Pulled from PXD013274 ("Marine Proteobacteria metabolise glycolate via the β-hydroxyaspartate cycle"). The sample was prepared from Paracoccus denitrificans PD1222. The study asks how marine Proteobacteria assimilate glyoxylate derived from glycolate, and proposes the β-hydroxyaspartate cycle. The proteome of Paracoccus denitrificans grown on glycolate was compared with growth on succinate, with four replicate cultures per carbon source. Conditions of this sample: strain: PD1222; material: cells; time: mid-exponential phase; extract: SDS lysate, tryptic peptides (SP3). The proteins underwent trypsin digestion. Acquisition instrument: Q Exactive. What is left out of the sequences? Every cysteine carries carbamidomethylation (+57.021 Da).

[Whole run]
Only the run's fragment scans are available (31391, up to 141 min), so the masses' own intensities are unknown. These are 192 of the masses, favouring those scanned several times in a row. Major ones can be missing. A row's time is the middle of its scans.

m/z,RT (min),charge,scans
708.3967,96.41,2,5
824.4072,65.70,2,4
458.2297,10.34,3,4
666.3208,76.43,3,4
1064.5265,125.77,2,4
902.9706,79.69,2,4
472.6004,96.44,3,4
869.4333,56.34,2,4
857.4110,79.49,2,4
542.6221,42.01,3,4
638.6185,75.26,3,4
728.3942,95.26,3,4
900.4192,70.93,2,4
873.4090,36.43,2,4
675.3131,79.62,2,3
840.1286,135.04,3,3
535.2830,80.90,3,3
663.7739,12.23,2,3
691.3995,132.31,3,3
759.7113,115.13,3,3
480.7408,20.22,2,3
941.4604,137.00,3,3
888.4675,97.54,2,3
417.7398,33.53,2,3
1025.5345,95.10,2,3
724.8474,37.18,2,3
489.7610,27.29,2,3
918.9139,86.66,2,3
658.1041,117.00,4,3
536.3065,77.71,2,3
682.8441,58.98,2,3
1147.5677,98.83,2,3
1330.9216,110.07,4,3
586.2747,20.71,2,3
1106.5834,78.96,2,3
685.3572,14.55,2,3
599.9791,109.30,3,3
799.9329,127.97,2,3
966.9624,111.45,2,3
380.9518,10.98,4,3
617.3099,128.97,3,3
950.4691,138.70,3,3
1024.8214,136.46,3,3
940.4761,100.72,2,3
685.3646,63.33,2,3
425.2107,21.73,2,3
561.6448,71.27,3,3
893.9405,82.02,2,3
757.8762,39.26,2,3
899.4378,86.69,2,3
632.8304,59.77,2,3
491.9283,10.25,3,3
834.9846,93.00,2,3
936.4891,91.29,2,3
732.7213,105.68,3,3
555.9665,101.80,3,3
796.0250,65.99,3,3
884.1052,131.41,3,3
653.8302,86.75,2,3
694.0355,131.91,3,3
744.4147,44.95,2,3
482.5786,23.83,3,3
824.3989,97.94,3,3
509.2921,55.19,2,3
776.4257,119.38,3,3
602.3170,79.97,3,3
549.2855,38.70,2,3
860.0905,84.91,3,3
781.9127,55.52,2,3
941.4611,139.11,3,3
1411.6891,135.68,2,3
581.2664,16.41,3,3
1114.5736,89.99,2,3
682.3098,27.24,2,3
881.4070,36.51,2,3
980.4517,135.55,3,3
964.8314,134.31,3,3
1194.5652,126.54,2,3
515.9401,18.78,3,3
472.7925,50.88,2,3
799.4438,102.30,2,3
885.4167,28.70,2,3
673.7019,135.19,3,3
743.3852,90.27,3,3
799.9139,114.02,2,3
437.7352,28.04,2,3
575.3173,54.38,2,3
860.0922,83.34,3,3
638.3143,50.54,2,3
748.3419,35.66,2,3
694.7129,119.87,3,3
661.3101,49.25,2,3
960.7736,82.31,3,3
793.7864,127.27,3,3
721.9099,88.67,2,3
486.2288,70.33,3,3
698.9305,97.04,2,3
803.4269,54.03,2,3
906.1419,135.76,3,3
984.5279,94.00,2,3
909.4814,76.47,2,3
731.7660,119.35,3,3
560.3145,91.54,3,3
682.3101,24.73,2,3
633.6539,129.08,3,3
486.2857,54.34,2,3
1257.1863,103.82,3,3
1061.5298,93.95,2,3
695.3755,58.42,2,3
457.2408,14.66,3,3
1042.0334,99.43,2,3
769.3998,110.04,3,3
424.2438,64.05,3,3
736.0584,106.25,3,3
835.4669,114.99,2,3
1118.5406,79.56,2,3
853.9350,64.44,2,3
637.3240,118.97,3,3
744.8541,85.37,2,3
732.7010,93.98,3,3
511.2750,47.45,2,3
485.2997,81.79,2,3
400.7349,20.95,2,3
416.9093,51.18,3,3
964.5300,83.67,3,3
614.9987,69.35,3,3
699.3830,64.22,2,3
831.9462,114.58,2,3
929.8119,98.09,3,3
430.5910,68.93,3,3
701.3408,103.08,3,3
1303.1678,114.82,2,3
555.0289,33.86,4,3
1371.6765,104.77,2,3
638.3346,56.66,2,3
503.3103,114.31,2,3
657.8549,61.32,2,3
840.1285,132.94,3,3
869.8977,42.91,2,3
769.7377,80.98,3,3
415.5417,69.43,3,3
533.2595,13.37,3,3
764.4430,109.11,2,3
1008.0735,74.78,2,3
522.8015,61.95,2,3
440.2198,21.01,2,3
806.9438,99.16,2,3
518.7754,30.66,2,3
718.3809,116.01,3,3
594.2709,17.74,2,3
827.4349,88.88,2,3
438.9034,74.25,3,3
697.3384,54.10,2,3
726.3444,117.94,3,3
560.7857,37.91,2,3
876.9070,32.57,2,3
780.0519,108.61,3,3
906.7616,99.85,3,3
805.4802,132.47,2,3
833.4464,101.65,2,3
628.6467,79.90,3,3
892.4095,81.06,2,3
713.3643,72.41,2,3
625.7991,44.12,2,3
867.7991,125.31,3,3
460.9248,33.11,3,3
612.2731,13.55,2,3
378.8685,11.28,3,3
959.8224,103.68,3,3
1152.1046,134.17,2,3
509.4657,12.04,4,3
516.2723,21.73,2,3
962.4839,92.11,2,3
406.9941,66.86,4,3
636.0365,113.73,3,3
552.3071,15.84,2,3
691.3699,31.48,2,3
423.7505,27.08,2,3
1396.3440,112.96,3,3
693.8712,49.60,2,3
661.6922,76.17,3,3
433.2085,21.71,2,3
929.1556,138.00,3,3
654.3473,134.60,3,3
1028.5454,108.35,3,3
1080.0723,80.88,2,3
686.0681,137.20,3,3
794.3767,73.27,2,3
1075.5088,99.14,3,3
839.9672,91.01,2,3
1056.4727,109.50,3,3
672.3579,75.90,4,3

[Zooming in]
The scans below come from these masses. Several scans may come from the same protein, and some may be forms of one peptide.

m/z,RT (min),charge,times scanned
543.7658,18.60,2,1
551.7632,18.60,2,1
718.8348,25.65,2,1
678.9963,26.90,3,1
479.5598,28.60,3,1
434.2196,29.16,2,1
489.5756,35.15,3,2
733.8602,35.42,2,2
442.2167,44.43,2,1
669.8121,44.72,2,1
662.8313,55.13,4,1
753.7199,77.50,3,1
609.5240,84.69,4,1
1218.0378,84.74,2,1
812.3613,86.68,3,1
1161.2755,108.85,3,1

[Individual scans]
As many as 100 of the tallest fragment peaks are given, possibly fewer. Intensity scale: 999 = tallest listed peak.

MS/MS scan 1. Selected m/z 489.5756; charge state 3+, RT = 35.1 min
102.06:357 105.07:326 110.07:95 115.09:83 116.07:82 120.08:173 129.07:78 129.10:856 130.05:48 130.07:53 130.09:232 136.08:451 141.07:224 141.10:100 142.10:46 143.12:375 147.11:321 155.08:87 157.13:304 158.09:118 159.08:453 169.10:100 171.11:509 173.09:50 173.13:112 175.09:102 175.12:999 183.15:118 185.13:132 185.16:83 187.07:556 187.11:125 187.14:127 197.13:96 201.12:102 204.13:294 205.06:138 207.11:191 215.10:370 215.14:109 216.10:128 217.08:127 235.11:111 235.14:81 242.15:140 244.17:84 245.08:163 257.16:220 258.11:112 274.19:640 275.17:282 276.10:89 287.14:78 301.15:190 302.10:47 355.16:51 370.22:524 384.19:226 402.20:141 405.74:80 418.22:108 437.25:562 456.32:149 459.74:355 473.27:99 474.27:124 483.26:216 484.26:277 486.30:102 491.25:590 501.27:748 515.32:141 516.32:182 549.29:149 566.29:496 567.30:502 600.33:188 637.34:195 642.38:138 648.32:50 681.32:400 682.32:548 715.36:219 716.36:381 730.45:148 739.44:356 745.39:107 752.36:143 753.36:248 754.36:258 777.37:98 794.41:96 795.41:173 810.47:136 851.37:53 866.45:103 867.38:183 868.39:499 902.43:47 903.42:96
Likeliest peptide: KGDTVVDADEYVR
How sure: secure, 99%
From: Acetyl-CoA acetyltransferase (Pden_2026, A1B3M4)
Marked peaks: 102.06 [imm. E], 136.08 [imm. Y], 158.09 [y1-NH3], 169.10 [b2-NH3], 175.12 [y1], 257.16 [y2-NH3], 274.19 [y2], 301.15 [b3], 302.10 [int DAD], 384.19 [b4-H2O], 402.20 [b4], 437.25 [y3], 473.27 [a5], 483.26 [b5-H2O], 501.27 [b5], 566.29 [y4], 600.33 [b6], 681.32 [y5], 715.36 [b7], 752.36 [y6], 867.38 [y7]

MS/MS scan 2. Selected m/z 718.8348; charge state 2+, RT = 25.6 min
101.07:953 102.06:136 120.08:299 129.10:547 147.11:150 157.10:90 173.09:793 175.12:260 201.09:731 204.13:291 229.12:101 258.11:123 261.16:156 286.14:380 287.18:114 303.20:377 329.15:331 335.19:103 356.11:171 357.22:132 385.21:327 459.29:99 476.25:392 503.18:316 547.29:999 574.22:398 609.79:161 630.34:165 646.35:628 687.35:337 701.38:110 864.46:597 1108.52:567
Likeliest peptide: AEQDEFAVASQNK
How sure: secure, 99%
From: Acetyl-CoA acetyltransferase (Pden_2026, A1B3M4)
Marked peaks: 101.07 [imm. Q], 102.06 [imm. E], 120.08 [imm. F], 129.10 [y1-H2O], 147.11 [y1], 173.09 [a2], 201.09 [b2], 258.11 [int EQ], 261.16 [y2], 329.15 [b3], 476.25 [y4], 547.29 [y5], 609.79 [y11-H2O²⁺], 646.35 [y6], 864.46 [y8], 1108.52 [y10]

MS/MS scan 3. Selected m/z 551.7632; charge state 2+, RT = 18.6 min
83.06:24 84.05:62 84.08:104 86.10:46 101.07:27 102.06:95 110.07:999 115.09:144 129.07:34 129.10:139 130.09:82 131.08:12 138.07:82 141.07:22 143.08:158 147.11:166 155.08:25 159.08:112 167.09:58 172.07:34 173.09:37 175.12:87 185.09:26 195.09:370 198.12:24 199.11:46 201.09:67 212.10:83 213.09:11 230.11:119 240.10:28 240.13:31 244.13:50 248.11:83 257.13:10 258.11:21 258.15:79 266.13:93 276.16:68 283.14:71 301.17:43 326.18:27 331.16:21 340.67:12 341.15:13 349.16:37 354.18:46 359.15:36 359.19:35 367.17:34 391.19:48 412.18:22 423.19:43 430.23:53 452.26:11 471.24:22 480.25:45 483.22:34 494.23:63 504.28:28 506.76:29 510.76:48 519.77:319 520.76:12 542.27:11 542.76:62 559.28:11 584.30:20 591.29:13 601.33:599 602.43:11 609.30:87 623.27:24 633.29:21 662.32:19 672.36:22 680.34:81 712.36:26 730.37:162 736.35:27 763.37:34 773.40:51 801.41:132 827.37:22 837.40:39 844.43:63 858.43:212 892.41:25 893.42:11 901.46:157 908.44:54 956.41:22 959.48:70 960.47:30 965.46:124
Likeliest peptide: HGATLEAM(ox)EK
How sure: secure, 99%
From: Acetyl-CoA acetyltransferase (Pden_2026, A1B3M4)
Marked peaks: 84.05 [imm. E-H2O], 84.08 [imm. K-NH3], 86.10 [imm. L/I], 102.06 [imm. E], 110.07 [imm. H], 129.10 [y1-H2O], 130.09 [y1-NH3], 147.11 [y1], 167.09 [a2], 195.09 [b2], 212.10 [int GAT-H2O], 230.11 [int GAT], 248.11 [b3-H2O], 258.15 [y2-H2O], 266.13 [b3], 276.16 [y2], 340.67 [b7²⁺], 349.16 [b4-H2O], 359.19 [y3-CH4SO], 367.17 [b4], 423.19 [y3], 452.26 [a5], 480.25 [b5], 494.23 [y4], 519.77 [precursor-CH4SO²⁺], 542.76 [precursor-H2O²⁺], 559.28 [y5-CH4SO], 591.29 [b6-H2O], 609.30 [b6], 623.27 [y5], 672.36 [y6-CH4SO], 680.34 [b7], 736.35 [y6], 763.37 [b8-CH4SO], 773.40 [y7-CH4SO], 827.37 [b8], 837.40 [y7], 901.46 [y9-CH4SO], 908.44 [y8], 956.41 [b9], 965.46 [y9]
Further peaks fit a co-eluting peptide: AATGAEPLSER (2+, m/z 551.28): 143.08 [b2], 175.12 [y1], 244.13 [b3], 391.19 [y3], 504.28 [y4], 601.33 [y5], 730.37 [y6], 801.41 [y7], 858.43 [y8], 959.48 [y9]

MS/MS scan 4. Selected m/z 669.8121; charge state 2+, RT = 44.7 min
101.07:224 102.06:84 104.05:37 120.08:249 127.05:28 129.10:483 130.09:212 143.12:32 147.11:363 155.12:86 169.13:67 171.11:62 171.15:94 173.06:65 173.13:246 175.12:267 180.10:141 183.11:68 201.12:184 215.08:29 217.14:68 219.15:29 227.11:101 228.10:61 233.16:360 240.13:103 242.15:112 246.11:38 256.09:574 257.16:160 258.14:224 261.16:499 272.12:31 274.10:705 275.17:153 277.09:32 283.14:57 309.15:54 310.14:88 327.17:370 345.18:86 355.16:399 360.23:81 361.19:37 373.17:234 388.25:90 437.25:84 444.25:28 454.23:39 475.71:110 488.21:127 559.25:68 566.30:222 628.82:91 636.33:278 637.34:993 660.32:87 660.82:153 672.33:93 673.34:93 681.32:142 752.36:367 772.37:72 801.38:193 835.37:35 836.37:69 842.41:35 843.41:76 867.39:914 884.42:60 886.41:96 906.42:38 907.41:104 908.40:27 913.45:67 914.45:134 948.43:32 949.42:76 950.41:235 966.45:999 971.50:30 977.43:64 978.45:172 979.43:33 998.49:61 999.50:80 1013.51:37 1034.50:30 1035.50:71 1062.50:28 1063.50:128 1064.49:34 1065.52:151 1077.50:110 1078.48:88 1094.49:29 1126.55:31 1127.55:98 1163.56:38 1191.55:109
Against scan 1, the neutral mass is about 128.10 Da lighter. Recurring here: that scan's y1, y3, y4, y5, y6 and y7. Shifted by that mass: that scan's b3 to 173.06 (b2 here), b4 to 274.10 (b3 here), b5 to 373.17 (b4 here).
Likeliest peptide: GDTVVDADEYVR
How sure: secure, 99%
From: Acetyl-CoA acetyltransferase (Pden_2026, A1B3M4)
Marked peaks: 102.06 [imm. E], 173.06 [b2], 175.12 [y1], 246.11 [a3], 256.09 [b3-H2O], 257.16 [y2-NH3], 274.10 [b3], 345.18 [a4], 355.16 [b4-H2O], 373.17 [b4], 437.25 [y3], 454.23 [b5-H2O], 566.30 [y4], 681.32 [y5], 752.36 [y6], 867.39 [y7], 949.42 [y8-NH3], 966.45 [y8], 1065.52 [y9]
Further peaks fit a co-eluting peptide: SREDALEM(ox)LQK (2+, m/z 668.33): 147.11 [y1], 275.17 [y2], 388.25 [y3], 488.21 [b4], 559.25 [b5], 672.33 [b6], 801.38 [b7]

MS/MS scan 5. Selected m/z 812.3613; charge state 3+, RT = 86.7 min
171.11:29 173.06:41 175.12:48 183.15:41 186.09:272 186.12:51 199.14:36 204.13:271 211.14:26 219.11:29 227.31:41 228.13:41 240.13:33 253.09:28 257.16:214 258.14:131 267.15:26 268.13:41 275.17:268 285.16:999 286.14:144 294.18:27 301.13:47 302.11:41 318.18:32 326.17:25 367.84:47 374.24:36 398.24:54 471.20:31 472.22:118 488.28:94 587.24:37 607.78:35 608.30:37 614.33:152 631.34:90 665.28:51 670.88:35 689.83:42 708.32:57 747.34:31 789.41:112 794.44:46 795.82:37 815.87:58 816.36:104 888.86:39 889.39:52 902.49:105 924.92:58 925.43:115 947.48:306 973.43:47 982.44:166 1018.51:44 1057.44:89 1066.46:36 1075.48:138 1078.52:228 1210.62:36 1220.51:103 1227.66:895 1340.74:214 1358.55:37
Likeliest peptide: DGLWDAFHDYHMGTTAENVAGK
How sure: secure, 99%
From: Acetyl-CoA acetyltransferase (Pden_2026, A1B3M4)
Marked peaks: 173.06 [b2], 186.12 [y2-H2O], 204.13 [y2], 228.13 [int VAG], 257.16 [y3-H2O], 258.14 [a3], 268.13 [b3-H2O], 275.17 [y3], 286.14 [b3], 374.24 [y4], 471.20 [int DAFH], 472.22 [b4], 488.28 [y5], 587.24 [b5], 608.30 [y12²⁺], 689.83 [y13²⁺], 747.34 [y14²⁺], 789.41 [y8], 815.87 [y15²⁺], 924.92 [y17²⁺], 925.43 [y17²⁺+i], 947.48 [y10], 973.43 [y18-H2O²⁺], 982.44 [y18²⁺], 1057.44 [b9], 1066.46 [y19-H2O²⁺], 1075.48 [y19²⁺], 1078.52 [y11], 1220.51 [b10]
Further peaks fit a co-eluting peptide: NAVLPLDSAIQENLK (2+, m/z 812.95): 186.09 [b2], 285.16 [b3], 398.24 [b4], 631.34 [y5], 1227.66 [y11], 1340.74 [y12]

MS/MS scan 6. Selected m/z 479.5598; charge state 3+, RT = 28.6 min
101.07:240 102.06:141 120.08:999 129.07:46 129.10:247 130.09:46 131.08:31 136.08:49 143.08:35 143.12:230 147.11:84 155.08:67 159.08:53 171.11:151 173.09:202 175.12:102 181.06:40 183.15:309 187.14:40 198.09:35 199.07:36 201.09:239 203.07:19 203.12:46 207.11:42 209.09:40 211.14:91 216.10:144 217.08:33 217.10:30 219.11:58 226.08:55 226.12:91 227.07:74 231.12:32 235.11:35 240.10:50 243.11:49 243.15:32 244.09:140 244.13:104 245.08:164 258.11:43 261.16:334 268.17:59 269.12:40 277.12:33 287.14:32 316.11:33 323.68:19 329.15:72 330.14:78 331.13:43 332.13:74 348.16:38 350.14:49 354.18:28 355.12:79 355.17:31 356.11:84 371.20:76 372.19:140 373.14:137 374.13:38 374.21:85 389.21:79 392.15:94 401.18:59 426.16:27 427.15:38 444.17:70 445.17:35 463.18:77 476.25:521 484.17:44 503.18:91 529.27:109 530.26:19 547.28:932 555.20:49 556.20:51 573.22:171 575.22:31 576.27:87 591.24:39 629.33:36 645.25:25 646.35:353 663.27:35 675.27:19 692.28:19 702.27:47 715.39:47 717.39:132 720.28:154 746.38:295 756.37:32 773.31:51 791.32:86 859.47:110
The same neutral mass as scan 2, in a different charge state, but 3 min later. The peaks in common include scan 2's b2, b3, y1, y2, y4, y5 and y6.
Likeliest peptide: AEQDEFAVASQNK
How sure: secure, 99%
From: Acetyl-CoA acetyltransferase (Pden_2026, A1B3M4)
Marked peaks: 101.07 [imm. Q], 102.06 [imm. E], 120.08 [imm. F], 129.10 [y1-H2O], 130.09 [y1-NH3], 131.08 [y2²⁺], 143.12 [int AV-CO], 147.11 [y1], 159.08 [int AS], 171.11 [int AV], 173.09 [a2], 198.09 [int SQ-H2O], 201.09 [b2], 216.10 [int SQ], 217.08 [int DE-CO], 217.10 [int SQ+i], 219.11 [int FA], 227.07 [int DE-H2O], 240.10 [int EQ-H2O], 243.11 [int QN], 243.15 [y2-H2O], 244.09 [int QD], 244.13 [y2-NH3], 245.08 [int DE], 258.11 [int EQ], 261.16 [y2], 269.12 [int ASQ-H2O], 277.12 [int EF], 287.14 [int ASQ], 323.68 [y6²⁺], 329.15 [b3], 330.14 [int EFA-H2O], 348.16 [int EFA], 355.12 [int EQD-H2O], 371.20 [y3-H2O], 372.19 [y3-NH3], 373.14 [int EQD], 374.13 [int DEF-H2O], 389.21 [y3], 392.15 [int DEF], 401.18 [int ASQN], 427.15 [b4-NH3], 444.17 [b4], 463.18 [int DEFA], 476.25 [y4], 529.27 [y5-H2O], 547.28 [y5], 555.20 [b5-H2O], 573.22 [b5], 646.35 [y6], 692.28 [a6], 702.27 [b6-H2O], 717.39 [y7], 720.28 [b6], 773.31 [b7-H2O], 791.32 [b7]

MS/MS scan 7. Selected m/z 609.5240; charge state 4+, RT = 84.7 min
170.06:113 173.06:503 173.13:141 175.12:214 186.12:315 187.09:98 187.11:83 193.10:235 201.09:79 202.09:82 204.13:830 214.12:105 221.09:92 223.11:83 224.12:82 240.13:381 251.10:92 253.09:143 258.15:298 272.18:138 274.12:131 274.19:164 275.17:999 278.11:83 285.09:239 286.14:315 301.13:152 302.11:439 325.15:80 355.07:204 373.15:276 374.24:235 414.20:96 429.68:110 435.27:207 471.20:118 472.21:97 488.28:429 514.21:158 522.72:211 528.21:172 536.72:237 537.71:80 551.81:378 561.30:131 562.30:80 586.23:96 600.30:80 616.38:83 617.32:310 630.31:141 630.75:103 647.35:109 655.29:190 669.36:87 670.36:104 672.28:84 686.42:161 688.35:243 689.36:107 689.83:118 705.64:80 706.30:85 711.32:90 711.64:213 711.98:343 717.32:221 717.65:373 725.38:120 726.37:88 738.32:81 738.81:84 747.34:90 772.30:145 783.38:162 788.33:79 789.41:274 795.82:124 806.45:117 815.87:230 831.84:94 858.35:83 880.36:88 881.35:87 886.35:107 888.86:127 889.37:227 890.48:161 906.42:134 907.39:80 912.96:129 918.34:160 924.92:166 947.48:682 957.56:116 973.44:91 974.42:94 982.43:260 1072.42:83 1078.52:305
The same neutral mass as scan 5, at another charge, but 2 min earlier. Recurring here: scan 5's y8, y10, y11, y13²⁺, y14²⁺, y15²⁺, y17²⁺ and y18²⁺.
Likeliest peptide: DGLWDAFHDYHMGTTAENVAGK
How sure: secure, 99%
From: Acetyl-CoA acetyltransferase (Pden_2026, A1B3M4)
Marked peaks: 173.06 [b2], 186.12 [y2-H2O], 187.11 [y2-NH3], 201.09 [int AE], 204.13 [y2], 214.12 [int NV], 253.09 [int HD], 258.15 [a3], 274.12 [int WD-CO], 275.17 [y3], 286.14 [b3], 301.13 [int YH], 302.11 [int WD], 373.15 [int WDA], 374.24 [y4], 414.20 [int AENV], 471.20 [int DAFH], 472.21 [b4], 488.28 [y5], 600.30 [y6-NH3], 617.32 [y6], 655.29 [y18³⁺], 670.36 [y7-H2O], 688.35 [y7], 689.83 [y13²⁺], 717.32 [y19³⁺], 717.65 [y19³⁺+i], 747.34 [y14²⁺], 789.41 [y8], 815.87 [y15²⁺], 924.92 [y17²⁺], 947.48 [y10], 982.43 [y18²⁺], 1078.52 [y11]

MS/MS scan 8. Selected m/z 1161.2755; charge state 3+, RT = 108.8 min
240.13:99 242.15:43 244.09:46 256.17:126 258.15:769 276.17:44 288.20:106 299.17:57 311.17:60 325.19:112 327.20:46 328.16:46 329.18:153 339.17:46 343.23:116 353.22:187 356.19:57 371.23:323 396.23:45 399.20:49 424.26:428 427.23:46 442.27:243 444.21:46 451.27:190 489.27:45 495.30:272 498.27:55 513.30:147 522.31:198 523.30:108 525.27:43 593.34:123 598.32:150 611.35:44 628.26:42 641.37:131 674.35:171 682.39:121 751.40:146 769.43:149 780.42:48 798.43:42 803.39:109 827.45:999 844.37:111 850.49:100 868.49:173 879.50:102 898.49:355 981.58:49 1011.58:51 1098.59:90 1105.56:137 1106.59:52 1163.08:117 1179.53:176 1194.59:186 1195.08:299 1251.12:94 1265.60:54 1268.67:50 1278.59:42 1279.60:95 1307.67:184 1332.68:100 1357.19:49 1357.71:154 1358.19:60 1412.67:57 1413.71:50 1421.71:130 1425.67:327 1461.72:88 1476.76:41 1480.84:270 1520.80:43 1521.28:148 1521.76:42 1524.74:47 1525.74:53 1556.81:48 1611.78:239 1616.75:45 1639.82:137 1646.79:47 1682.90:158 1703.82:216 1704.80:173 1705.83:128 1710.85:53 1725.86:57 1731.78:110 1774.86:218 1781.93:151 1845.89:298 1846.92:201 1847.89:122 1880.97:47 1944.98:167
Likeliest peptide: SVALAAQQVLLGDATVVAAGGQESM(ox)SLAPHAAYIR
How sure: secure, 99%
From: Acetyl-CoA acetyltransferase (Pden_2026, A1B3M4)
Marked peaks: 240.13 [b3-H2O], 242.15 [int VAA], 244.09 [int GDA], 256.17 [int ALA], 258.15 [b3], 288.20 [y2], 299.17 [int VAAG], 327.20 [int ALAA], 328.16 [int AQQ], 343.23 [a4], 353.22 [b4-H2O], 356.19 [int QQV], 371.23 [b4], 399.20 [int AAQQ], 424.26 [b5-H2O], 427.23 [int AQQV], 442.27 [b5], 451.27 [y3], 495.30 [b6-H2O], 513.30 [b6], 522.31 [y4], 593.34 [y5], 641.37 [b7], 751.40 [b8-H2O], 769.43 [b8], 827.45 [y7], 850.49 [b9-H2O], 868.49 [b9], 898.49 [y8], 981.58 [b10], 1011.58 [y9], 1098.59 [y10], 1194.59 [y24²⁺], 1195.08 [y24²⁺+i], 1251.12 [y25²⁺], 1268.67 [y12-CH4SO], 1307.67 [y26²⁺], 1332.68 [y12], 1357.19 [y27²⁺], 1461.72 [y13], 1476.76 [y29-NH3²⁺], 1520.80 [y30²⁺], 1639.82 [y33-NH3²⁺], 1646.79 [y15], 1703.82 [y16], 1774.86 [y17], 1845.89 [y18], 1880.97 [y19-CH4SO], 1944.98 [y19]
Further peaks fit a co-eluting peptide: IIQDQLSVFVNFDEPETATR (2+, m/z 1161.59): 276.17 [y2], 598.32 [b5], 674.35 [y6], 798.43 [b7], 803.39 [y7], 1179.53 [y10], 1278.59 [y11], 1425.67 [y12], 1524.74 [y13]

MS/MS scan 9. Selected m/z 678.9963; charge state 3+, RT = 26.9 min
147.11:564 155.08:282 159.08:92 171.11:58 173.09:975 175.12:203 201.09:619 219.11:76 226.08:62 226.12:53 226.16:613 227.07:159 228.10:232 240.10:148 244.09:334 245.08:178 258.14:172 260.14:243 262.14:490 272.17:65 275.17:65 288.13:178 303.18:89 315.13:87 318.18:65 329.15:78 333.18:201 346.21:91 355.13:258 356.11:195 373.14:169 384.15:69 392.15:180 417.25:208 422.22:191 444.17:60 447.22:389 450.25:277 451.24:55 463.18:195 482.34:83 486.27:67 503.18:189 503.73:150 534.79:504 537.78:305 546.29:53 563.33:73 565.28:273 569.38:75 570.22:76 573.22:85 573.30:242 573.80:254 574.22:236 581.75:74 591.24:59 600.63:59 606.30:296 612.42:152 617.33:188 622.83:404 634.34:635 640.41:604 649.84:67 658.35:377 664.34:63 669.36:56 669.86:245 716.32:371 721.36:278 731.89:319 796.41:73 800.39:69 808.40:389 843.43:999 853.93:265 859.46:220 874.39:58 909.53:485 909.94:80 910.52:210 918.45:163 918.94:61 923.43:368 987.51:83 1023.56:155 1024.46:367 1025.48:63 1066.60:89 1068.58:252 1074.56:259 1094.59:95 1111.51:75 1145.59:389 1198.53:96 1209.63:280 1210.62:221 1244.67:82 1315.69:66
Compared with scan 6, the neutral mass is about 598.31 Da heavier. Shared peaks include that scan's b2, b3, b4, b5 and y1. Moved by the same mass: scan 6's y2 to 859.46 (y8 here), y3 to 987.51 (y9 here), y4 to 1074.56 (y10 here), y5 to 1145.59 (y11 here), y6 to 1244.67 (y12 here).
Likeliest peptide: AEQDEFAVASQNKAEAAQK
How sure: secure, 99%
From: Acetyl-CoA acetyltransferase (Pden_2026, A1B3M4)
Marked peaks: 147.11 [y1], 173.09 [a2], 201.09 [b2], 258.14 [y2-NH3], 275.17 [y2], 318.18 [int FAV], 329.15 [b3], 346.21 [y3], 355.13 [int EQD-H2O], 373.14 [int EQD], 392.15 [int DEF], 417.25 [y4], 444.17 [b4], 463.18 [int DEFA], 537.78 [y10²⁺], 546.29 [y5], 573.22 [b5], 573.30 [y11²⁺], 573.80 [y11²⁺+i], 617.33 [y6], 622.83 [y12²⁺], 649.84 [y13-NH3²⁺], 658.35 [y13²⁺], 731.89 [y14²⁺], 796.41 [y15²⁺], 853.93 [y16²⁺], 859.46 [y8], 987.51 [y9], 1074.56 [y10], 1145.59 [y11], 1244.67 [y12], 1315.69 [y13]

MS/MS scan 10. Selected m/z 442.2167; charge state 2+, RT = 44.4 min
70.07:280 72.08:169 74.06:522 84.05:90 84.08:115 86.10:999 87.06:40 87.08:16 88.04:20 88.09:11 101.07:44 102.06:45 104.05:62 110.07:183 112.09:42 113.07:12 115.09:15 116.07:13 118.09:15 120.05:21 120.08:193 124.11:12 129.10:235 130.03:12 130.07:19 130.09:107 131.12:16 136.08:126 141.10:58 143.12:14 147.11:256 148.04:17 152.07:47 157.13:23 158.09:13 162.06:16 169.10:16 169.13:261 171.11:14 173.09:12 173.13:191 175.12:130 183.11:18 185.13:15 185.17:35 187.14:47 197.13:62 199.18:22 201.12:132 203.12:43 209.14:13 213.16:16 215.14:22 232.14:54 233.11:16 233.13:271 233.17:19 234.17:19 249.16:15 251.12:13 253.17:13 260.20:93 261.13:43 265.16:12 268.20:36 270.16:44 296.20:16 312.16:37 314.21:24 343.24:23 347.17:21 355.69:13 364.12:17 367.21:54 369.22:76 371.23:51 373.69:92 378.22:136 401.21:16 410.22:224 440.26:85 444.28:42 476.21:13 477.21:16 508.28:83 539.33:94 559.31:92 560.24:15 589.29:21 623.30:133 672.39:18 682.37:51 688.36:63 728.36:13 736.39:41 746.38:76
Likeliest peptide: M(ox)LDTM(ox)IK
How sure: favoured, 80%
Next best: M(ox)IDTM(ox)IK [outside chance, 20%]
From: Acetyl-CoA acetyltransferase (Pden_2026, A1B3M4)
Marked peaks (first sequence): 74.06 [imm. T], 84.08 [imm. K-NH3], 86.10 [imm. L/I], 88.04 [imm. D], 104.05 [imm. M], 120.05 [a1], 129.10 [y1-H2O], 130.09 [y1-NH3], 147.11 [y1], 197.13 [b2-CH4SO], 233.13 [a2], 260.20 [y2], 261.13 [b2], 312.16 [y5²⁺], 343.24 [y3-CH4SO], 364.12 [int DTM(ox)], 410.22 [precursor-CH4SO²⁺], 444.28 [y4-CH4SO], 477.21 [b4], 508.28 [y4], 559.31 [y5-CH4SO], 560.24 [b5-CH4SO], 623.30 [y5], 672.39 [y6-CH4SO], 736.39 [y6]

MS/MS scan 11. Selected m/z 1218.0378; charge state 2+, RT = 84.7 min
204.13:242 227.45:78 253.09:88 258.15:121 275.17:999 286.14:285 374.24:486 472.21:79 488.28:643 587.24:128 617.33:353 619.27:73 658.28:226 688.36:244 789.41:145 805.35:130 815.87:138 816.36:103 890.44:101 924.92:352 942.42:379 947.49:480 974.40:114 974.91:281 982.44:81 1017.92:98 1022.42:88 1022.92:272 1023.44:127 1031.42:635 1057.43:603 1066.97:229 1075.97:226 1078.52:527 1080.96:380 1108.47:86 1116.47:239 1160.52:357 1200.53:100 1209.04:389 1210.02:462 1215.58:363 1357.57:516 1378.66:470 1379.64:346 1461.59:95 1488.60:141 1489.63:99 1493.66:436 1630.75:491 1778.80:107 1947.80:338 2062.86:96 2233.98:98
The same neutral mass as scan 5, in a different charge state, but 2 min earlier. Recurring here: scan 5's y4, y5, y8, y10, y11, y15²⁺, y17²⁺ and y18²⁺.
Likeliest peptide: DGLWDAFHDYHMGTTAENVAGK
How sure: secure, 99%
From: Acetyl-CoA acetyltransferase (Pden_2026, A1B3M4)
Marked peaks: 204.13 [y2], 253.09 [int HD], 258.15 [a3], 275.17 [y3], 286.14 [b3], 374.24 [y4], 472.21 [b4], 488.28 [y5], 587.24 [b5], 617.33 [y6], 658.28 [b6], 688.36 [y7], 789.41 [y8], 805.35 [b7], 815.87 [y15²⁺], 924.92 [y17²⁺], 942.42 [b8], 947.49 [y10], 974.40 [b17²⁺], 982.44 [y18²⁺], 1022.42 [b18-H2O²⁺], 1022.92 [b18-NH3²⁺], 1031.42 [b18²⁺], 1057.43 [b9], 1066.97 [y19-NH3²⁺], 1078.52 [y11], 1080.96 [b19²⁺], 1116.47 [b20²⁺], 1160.52 [y21²⁺], 1209.04 [precursor-H2O²⁺], 1215.58 [y12], 1357.57 [b11], 1378.66 [y13], 1488.60 [b12], 1493.66 [y14], 1630.75 [y15], 1947.80 [b17]

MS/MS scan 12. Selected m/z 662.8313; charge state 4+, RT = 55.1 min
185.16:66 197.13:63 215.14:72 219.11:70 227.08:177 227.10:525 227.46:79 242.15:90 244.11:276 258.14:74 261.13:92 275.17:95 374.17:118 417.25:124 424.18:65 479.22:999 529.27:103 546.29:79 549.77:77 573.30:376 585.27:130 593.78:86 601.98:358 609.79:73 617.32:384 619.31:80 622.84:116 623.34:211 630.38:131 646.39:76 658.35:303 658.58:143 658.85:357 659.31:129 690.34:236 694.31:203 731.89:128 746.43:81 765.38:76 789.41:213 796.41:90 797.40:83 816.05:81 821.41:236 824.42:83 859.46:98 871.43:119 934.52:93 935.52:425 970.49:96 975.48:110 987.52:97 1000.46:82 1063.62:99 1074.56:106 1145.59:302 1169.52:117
Against scan 9, the neutral mass is about 613.33 Da heavier. Recurring here: scan 9's y9, y10, y11, y11²⁺, y12²⁺, y13²⁺, y14²⁺ and y15²⁺.
Likeliest peptide: WGITRAEQDEFAVASQNKAEAAQK
How sure: secure, 99%
From: Acetyl-CoA acetyltransferase (Pden_2026, A1B3M4)
Marked peaks: 197.13 [int IT-H2O], 215.14 [int IT], 219.11 [int FA], 242.15 [int AVA], 244.11 [b2], 258.14 [y2-NH3], 275.17 [y2], 417.25 [y4], 529.27 [b9²⁺], 546.29 [y5], 573.30 [y11²⁺], 585.27 [b10-NH3²⁺], 593.78 [b10²⁺], 617.32 [y6], 622.84 [y12²⁺], 658.35 [y13²⁺], 658.58 [precursor-NH3⁴⁺], 694.31 [b12-NH3²⁺], 731.89 [y14²⁺], 796.41 [y15²⁺], 797.40 [b7-NH3], 821.41 [y23³⁺], 859.46 [y8], 970.49 [y9-NH3], 987.52 [y9], 1074.56 [y10], 1145.59 [y11], 1169.52 [b10-NH3]

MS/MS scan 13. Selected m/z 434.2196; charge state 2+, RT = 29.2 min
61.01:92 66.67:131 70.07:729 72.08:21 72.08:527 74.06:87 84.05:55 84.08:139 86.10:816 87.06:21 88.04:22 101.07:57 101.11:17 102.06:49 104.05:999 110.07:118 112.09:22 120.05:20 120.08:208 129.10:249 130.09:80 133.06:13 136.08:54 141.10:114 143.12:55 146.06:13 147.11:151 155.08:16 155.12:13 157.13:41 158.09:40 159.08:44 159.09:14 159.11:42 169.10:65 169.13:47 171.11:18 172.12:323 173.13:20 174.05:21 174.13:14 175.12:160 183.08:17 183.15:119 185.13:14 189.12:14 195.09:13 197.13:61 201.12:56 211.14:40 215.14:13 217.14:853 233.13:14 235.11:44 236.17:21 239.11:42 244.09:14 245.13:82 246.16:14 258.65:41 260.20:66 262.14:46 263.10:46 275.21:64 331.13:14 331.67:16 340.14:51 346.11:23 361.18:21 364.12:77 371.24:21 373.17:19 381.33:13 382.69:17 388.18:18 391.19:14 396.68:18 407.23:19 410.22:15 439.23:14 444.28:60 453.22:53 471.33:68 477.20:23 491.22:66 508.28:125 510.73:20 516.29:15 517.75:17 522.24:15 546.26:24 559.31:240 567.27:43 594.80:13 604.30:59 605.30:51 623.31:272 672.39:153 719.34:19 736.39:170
Likeliest peptide: MLDTM(ox)IK
How sure: favoured, 80%
Next best: MIDTM(ox)IK [outside chance, 20%]
From: Acetyl-CoA acetyltransferase (Pden_2026, A1B3M4)
Marked peaks (first sequence): 74.06 [imm. T], 84.08 [imm. K-NH3], 86.10 [imm. L/I], 88.04 [imm. D], 101.11 [imm. K], 104.05 [imm. M], 129.10 [y1-H2O], 130.09 [y1-NH3], 147.11 [y1], 217.14 [a2], 245.13 [b2], 260.20 [y2], 346.11 [int DTM(ox)-H2O], 364.12 [int DTM(ox)], 407.23 [y3], 444.28 [y4-CH4SO], 477.20 [int LDTM(ox)], 508.28 [y4], 559.31 [y5-CH4SO], 605.30 [y5-H2O], 623.31 [y5], 672.39 [y6-CH4SO], 736.39 [y6]

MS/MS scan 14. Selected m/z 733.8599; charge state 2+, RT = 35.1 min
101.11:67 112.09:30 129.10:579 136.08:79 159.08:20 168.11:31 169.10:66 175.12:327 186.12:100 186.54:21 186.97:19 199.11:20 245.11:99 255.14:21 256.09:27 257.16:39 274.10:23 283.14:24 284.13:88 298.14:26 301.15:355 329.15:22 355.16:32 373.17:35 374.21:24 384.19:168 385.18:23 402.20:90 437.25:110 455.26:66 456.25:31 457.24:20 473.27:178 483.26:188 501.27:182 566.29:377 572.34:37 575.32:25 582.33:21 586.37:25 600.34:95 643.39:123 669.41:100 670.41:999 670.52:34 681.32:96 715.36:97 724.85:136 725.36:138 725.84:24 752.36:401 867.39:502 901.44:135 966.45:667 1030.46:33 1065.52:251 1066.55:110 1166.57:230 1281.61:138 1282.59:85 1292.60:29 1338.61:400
Same neutral mass as scan 1, at another charge and at about the same time. The peaks in common include that scan's b6, b7, y1, y3, y4, y5, y6 and y7.
Likeliest peptide: KGDTVVDADEYVR
How sure: secure, 99%
From: Acetyl-CoA acetyltransferase (Pden_2026, A1B3M4)
Marked peaks: 101.11 [a1], 112.09 [imm. R-NH3], 136.08 [imm. Y], 168.11 [b2-H2O], 169.10 [b2-NH3], 175.12 [y1], 186.12 [b2], 256.09 [int GDT-H2O], 257.16 [y2-NH3], 274.10 [int GDT], 283.14 [b3-H2O], 284.13 [b3-NH3], 301.15 [b3], 373.17 [int GDTV], 374.21 [a4], 384.19 [b4-H2O], 402.20 [b4], 437.25 [y3], 473.27 [a5], 483.26 [b5-H2O], 501.27 [b5], 566.29 [y4], 572.34 [a6], 582.33 [b6-H2O], 600.34 [b6], 681.32 [y5], 715.36 [b7], 724.85 [precursor-H2O²⁺], 725.36 [precursor-NH3²⁺], 752.36 [y6], 867.39 [y7], 901.44 [b9], 966.45 [y8], 1030.46 [b10], 1065.52 [y9], 1166.57 [y10], 1281.61 [y11], 1292.60 [b12], 1338.61 [y12]

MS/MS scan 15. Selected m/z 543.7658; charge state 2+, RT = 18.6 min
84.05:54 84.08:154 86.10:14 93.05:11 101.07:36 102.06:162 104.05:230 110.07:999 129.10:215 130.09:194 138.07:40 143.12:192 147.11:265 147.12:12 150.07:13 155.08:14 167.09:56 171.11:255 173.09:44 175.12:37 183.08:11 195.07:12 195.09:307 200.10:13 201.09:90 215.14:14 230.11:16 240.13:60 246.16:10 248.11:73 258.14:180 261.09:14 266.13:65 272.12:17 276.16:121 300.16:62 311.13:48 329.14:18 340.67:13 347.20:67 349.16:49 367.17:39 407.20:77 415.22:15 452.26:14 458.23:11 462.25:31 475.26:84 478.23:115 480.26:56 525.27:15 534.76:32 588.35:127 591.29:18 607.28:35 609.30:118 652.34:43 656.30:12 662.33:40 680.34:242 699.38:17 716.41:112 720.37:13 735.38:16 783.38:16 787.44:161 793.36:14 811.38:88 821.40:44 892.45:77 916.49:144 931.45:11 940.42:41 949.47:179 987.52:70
Against scan 3, this peptide measures about 15.99 Da lighter. Recurring here: that scan's b3, b4, b5, b6, b7, b7²⁺, y1 and y2. Moved by the same mass: that scan's b8 to 811.38, b9 to 940.42, y3 to 407.20, y4 to 478.23, y5 to 607.28.
Likeliest peptide: HGATLEAMEK
How sure: secure, 99%
From: Acetyl-CoA acetyltransferase (Pden_2026, A1B3M4)
Marked peaks: 84.05 [imm. E-H2O], 84.08 [imm. K-NH3], 86.10 [imm. L/I], 102.06 [imm. E], 104.05 [imm. M], 110.07 [imm. H], 129.10 [y1-H2O], 130.09 [y1-NH3], 147.11 [y1], 155.08 [int AT-H2O], 167.09 [a2], 173.09 [int AT], 183.08 [int EA-H2O], 195.09 [b2], 201.09 [int EA], 215.14 [int TL], 230.11 [int GAT], 248.11 [b3-H2O], 258.14 [y2-H2O], 261.09 [int ME], 266.13 [b3], 276.16 [y2], 340.67 [b7²⁺], 349.16 [b4-H2O], 367.17 [b4], 407.20 [y3], 415.22 [int ATLE], 452.26 [a5], 462.25 [b5-H2O], 478.23 [y4], 480.26 [b5], 534.76 [precursor-H2O²⁺], 591.29 [b6-H2O], 607.28 [y5], 609.30 [b6], 652.34 [a7], 662.33 [b7-H2O], 680.34 [b7], 720.37 [y6], 783.38 [a8], 793.36 [b8-H2O], 811.38 [b8], 821.40 [y7], 892.45 [y8], 931.45 [y9-H2O], 940.42 [b9], 949.47 [y9]
Further peaks fit a co-eluting peptide: VAEAQLQTAR (2+, m/z 543.80): 171.11 [b2], 175.12 [y1], 246.16 [y2], 300.16 [b3], 347.20 [y3], 475.26 [y4], 588.35 [y5], 716.41 [y6], 787.44 [y7], 916.49 [y8], 987.52 [y9]

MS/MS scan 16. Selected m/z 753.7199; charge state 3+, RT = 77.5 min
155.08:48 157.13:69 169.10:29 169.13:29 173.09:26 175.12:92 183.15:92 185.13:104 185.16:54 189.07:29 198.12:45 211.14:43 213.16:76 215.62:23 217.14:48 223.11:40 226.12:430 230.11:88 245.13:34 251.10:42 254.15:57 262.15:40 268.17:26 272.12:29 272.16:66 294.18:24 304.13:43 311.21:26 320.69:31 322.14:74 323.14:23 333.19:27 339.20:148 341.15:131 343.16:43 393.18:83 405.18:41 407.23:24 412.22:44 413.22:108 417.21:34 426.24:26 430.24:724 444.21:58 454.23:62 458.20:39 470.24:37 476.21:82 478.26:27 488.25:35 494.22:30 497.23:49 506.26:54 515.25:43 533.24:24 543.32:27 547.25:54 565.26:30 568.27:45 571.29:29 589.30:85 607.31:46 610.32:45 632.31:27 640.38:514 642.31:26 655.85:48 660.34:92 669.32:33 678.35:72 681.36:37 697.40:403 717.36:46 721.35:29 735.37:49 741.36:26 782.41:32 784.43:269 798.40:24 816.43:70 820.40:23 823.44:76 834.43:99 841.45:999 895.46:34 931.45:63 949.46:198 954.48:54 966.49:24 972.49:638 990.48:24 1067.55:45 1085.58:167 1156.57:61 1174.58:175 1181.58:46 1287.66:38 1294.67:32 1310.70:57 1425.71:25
Likeliest peptide: IASYATAGVDPQIMGSGPIPASR
How sure: secure, 99%
From: Acetyl-CoA acetyltransferase (Pden_2026, A1B3M4)
Marked peaks: 155.08 [int GP], 157.13 [a2], 169.10 [int PA], 173.09 [int AT], 175.12 [y1], 183.15 [int PI-CO], 185.13 [b2], 189.07 [int MG], 198.12 [int PQ-CO], 211.14 [int PI], 215.62 [y4²⁺], 217.14 [int IM-CO], 223.11 [int SY-CO], 226.12 [int PQ], 230.11 [int TAG], 245.13 [int IM], 251.10 [int SY], 254.15 [b3-H2O], 262.15 [y2], 268.17 [int GPI], 272.12 [int GVD], 272.16 [b3], 304.13 [int ASY-H2O], 320.69 [y6²⁺], 322.14 [int ASY], 333.19 [y3], 339.20 [int PQI], 341.15 [int DPQ], 343.16 [int AGVD], 393.18 [int ASYA], 413.22 [y4-NH3], 417.21 [b4-H2O], 430.24 [y4], 454.23 [int DPQI], 470.24 [int PQIM], 488.25 [b5-H2O], 506.26 [b5], 543.32 [y5], 589.30 [b6-H2O], 607.31 [b6], 640.38 [y6], 655.85 [y13²⁺], 660.34 [b7-H2O], 678.35 [b7], 697.40 [y7], 717.36 [b8-H2O], 735.37 [b8], 782.41 [y16-H2O²⁺], 784.43 [y8], 816.43 [b9-H2O], 823.44 [y9-H2O], 834.43 [b9], 841.45 [y9], 931.45 [b10-H2O], 949.46 [b10], 954.48 [y10-H2O], 972.49 [y10], 1085.58 [y11], 1156.57 [b12-H2O], 1174.58 [b12], 1287.66 [b13], 1310.70 [y13], 1425.71 [y14]

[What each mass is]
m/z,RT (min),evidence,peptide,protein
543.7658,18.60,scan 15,HGATLEAMEK,Acetyl-CoA acetyltransferase (A1B3M4)
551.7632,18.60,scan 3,HGATLEAM(ox)EK,Acetyl-CoA acetyltransferase (A1B3M4)
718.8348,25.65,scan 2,AEQDEFAVASQNK,Acetyl-CoA acetyltransferase (A1B3M4)
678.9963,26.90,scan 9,AEQDEFAVASQNKAEAAQK,Acetyl-CoA acetyltransferase (A1B3M4)
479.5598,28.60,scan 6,AEQDEFAVASQNK,Acetyl-CoA acetyltransferase (A1B3M4)
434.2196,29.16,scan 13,MLDTM(ox)IK (I or L uncertain),Acetyl-CoA acetyltransferase (A1B3M4)
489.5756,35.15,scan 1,KGDTVVDADEYVR,Acetyl-CoA acetyltransferase (A1B3M4)
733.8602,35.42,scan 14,KGDTVVDADEYVR,Acetyl-CoA acetyltransferase (A1B3M4)
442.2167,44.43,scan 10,M(ox)LDTM(ox)IK (I or L uncertain),Acetyl-CoA acetyltransferase (A1B3M4)
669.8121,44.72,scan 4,GDTVVDADEYVR,Acetyl-CoA acetyltransferase (A1B3M4)
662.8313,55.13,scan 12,WGITRAEQDEFAVASQNKAEAAQK,Acetyl-CoA acetyltransferase (A1B3M4)
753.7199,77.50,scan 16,IASYATAGVDPQIMGSGPIPASR,Acetyl-CoA acetyltransferase (A1B3M4)
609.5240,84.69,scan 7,DGLWDAFHDYHMGTTAENVAGK,Acetyl-CoA acetyltransferase (A1B3M4)
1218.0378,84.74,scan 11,DGLWDAFHDYHMGTTAENVAGK,Acetyl-CoA acetyltransferase (A1B3M4)
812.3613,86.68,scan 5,DGLWDAFHDYHMGTTAENVAGK,Acetyl-CoA acetyltransferase (A1B3M4)
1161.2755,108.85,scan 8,SVALAAQQVLLGDATVVAAGGQESM(ox)SLAPHAAYIR,Acetyl-CoA acetyltransferase (A1B3M4)

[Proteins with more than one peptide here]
- Scans 1, 2, 3, 4, 5, 6, 7, 8, 9, 10, 11, 12, 13, 14, 15 and 16: 10 peptides of Acetyl-CoA acetyltransferase (Pden_2026, A1B3M4). These scans cover residues 94-128, 138-190, 207-229 and 274-296 of its 391 residues.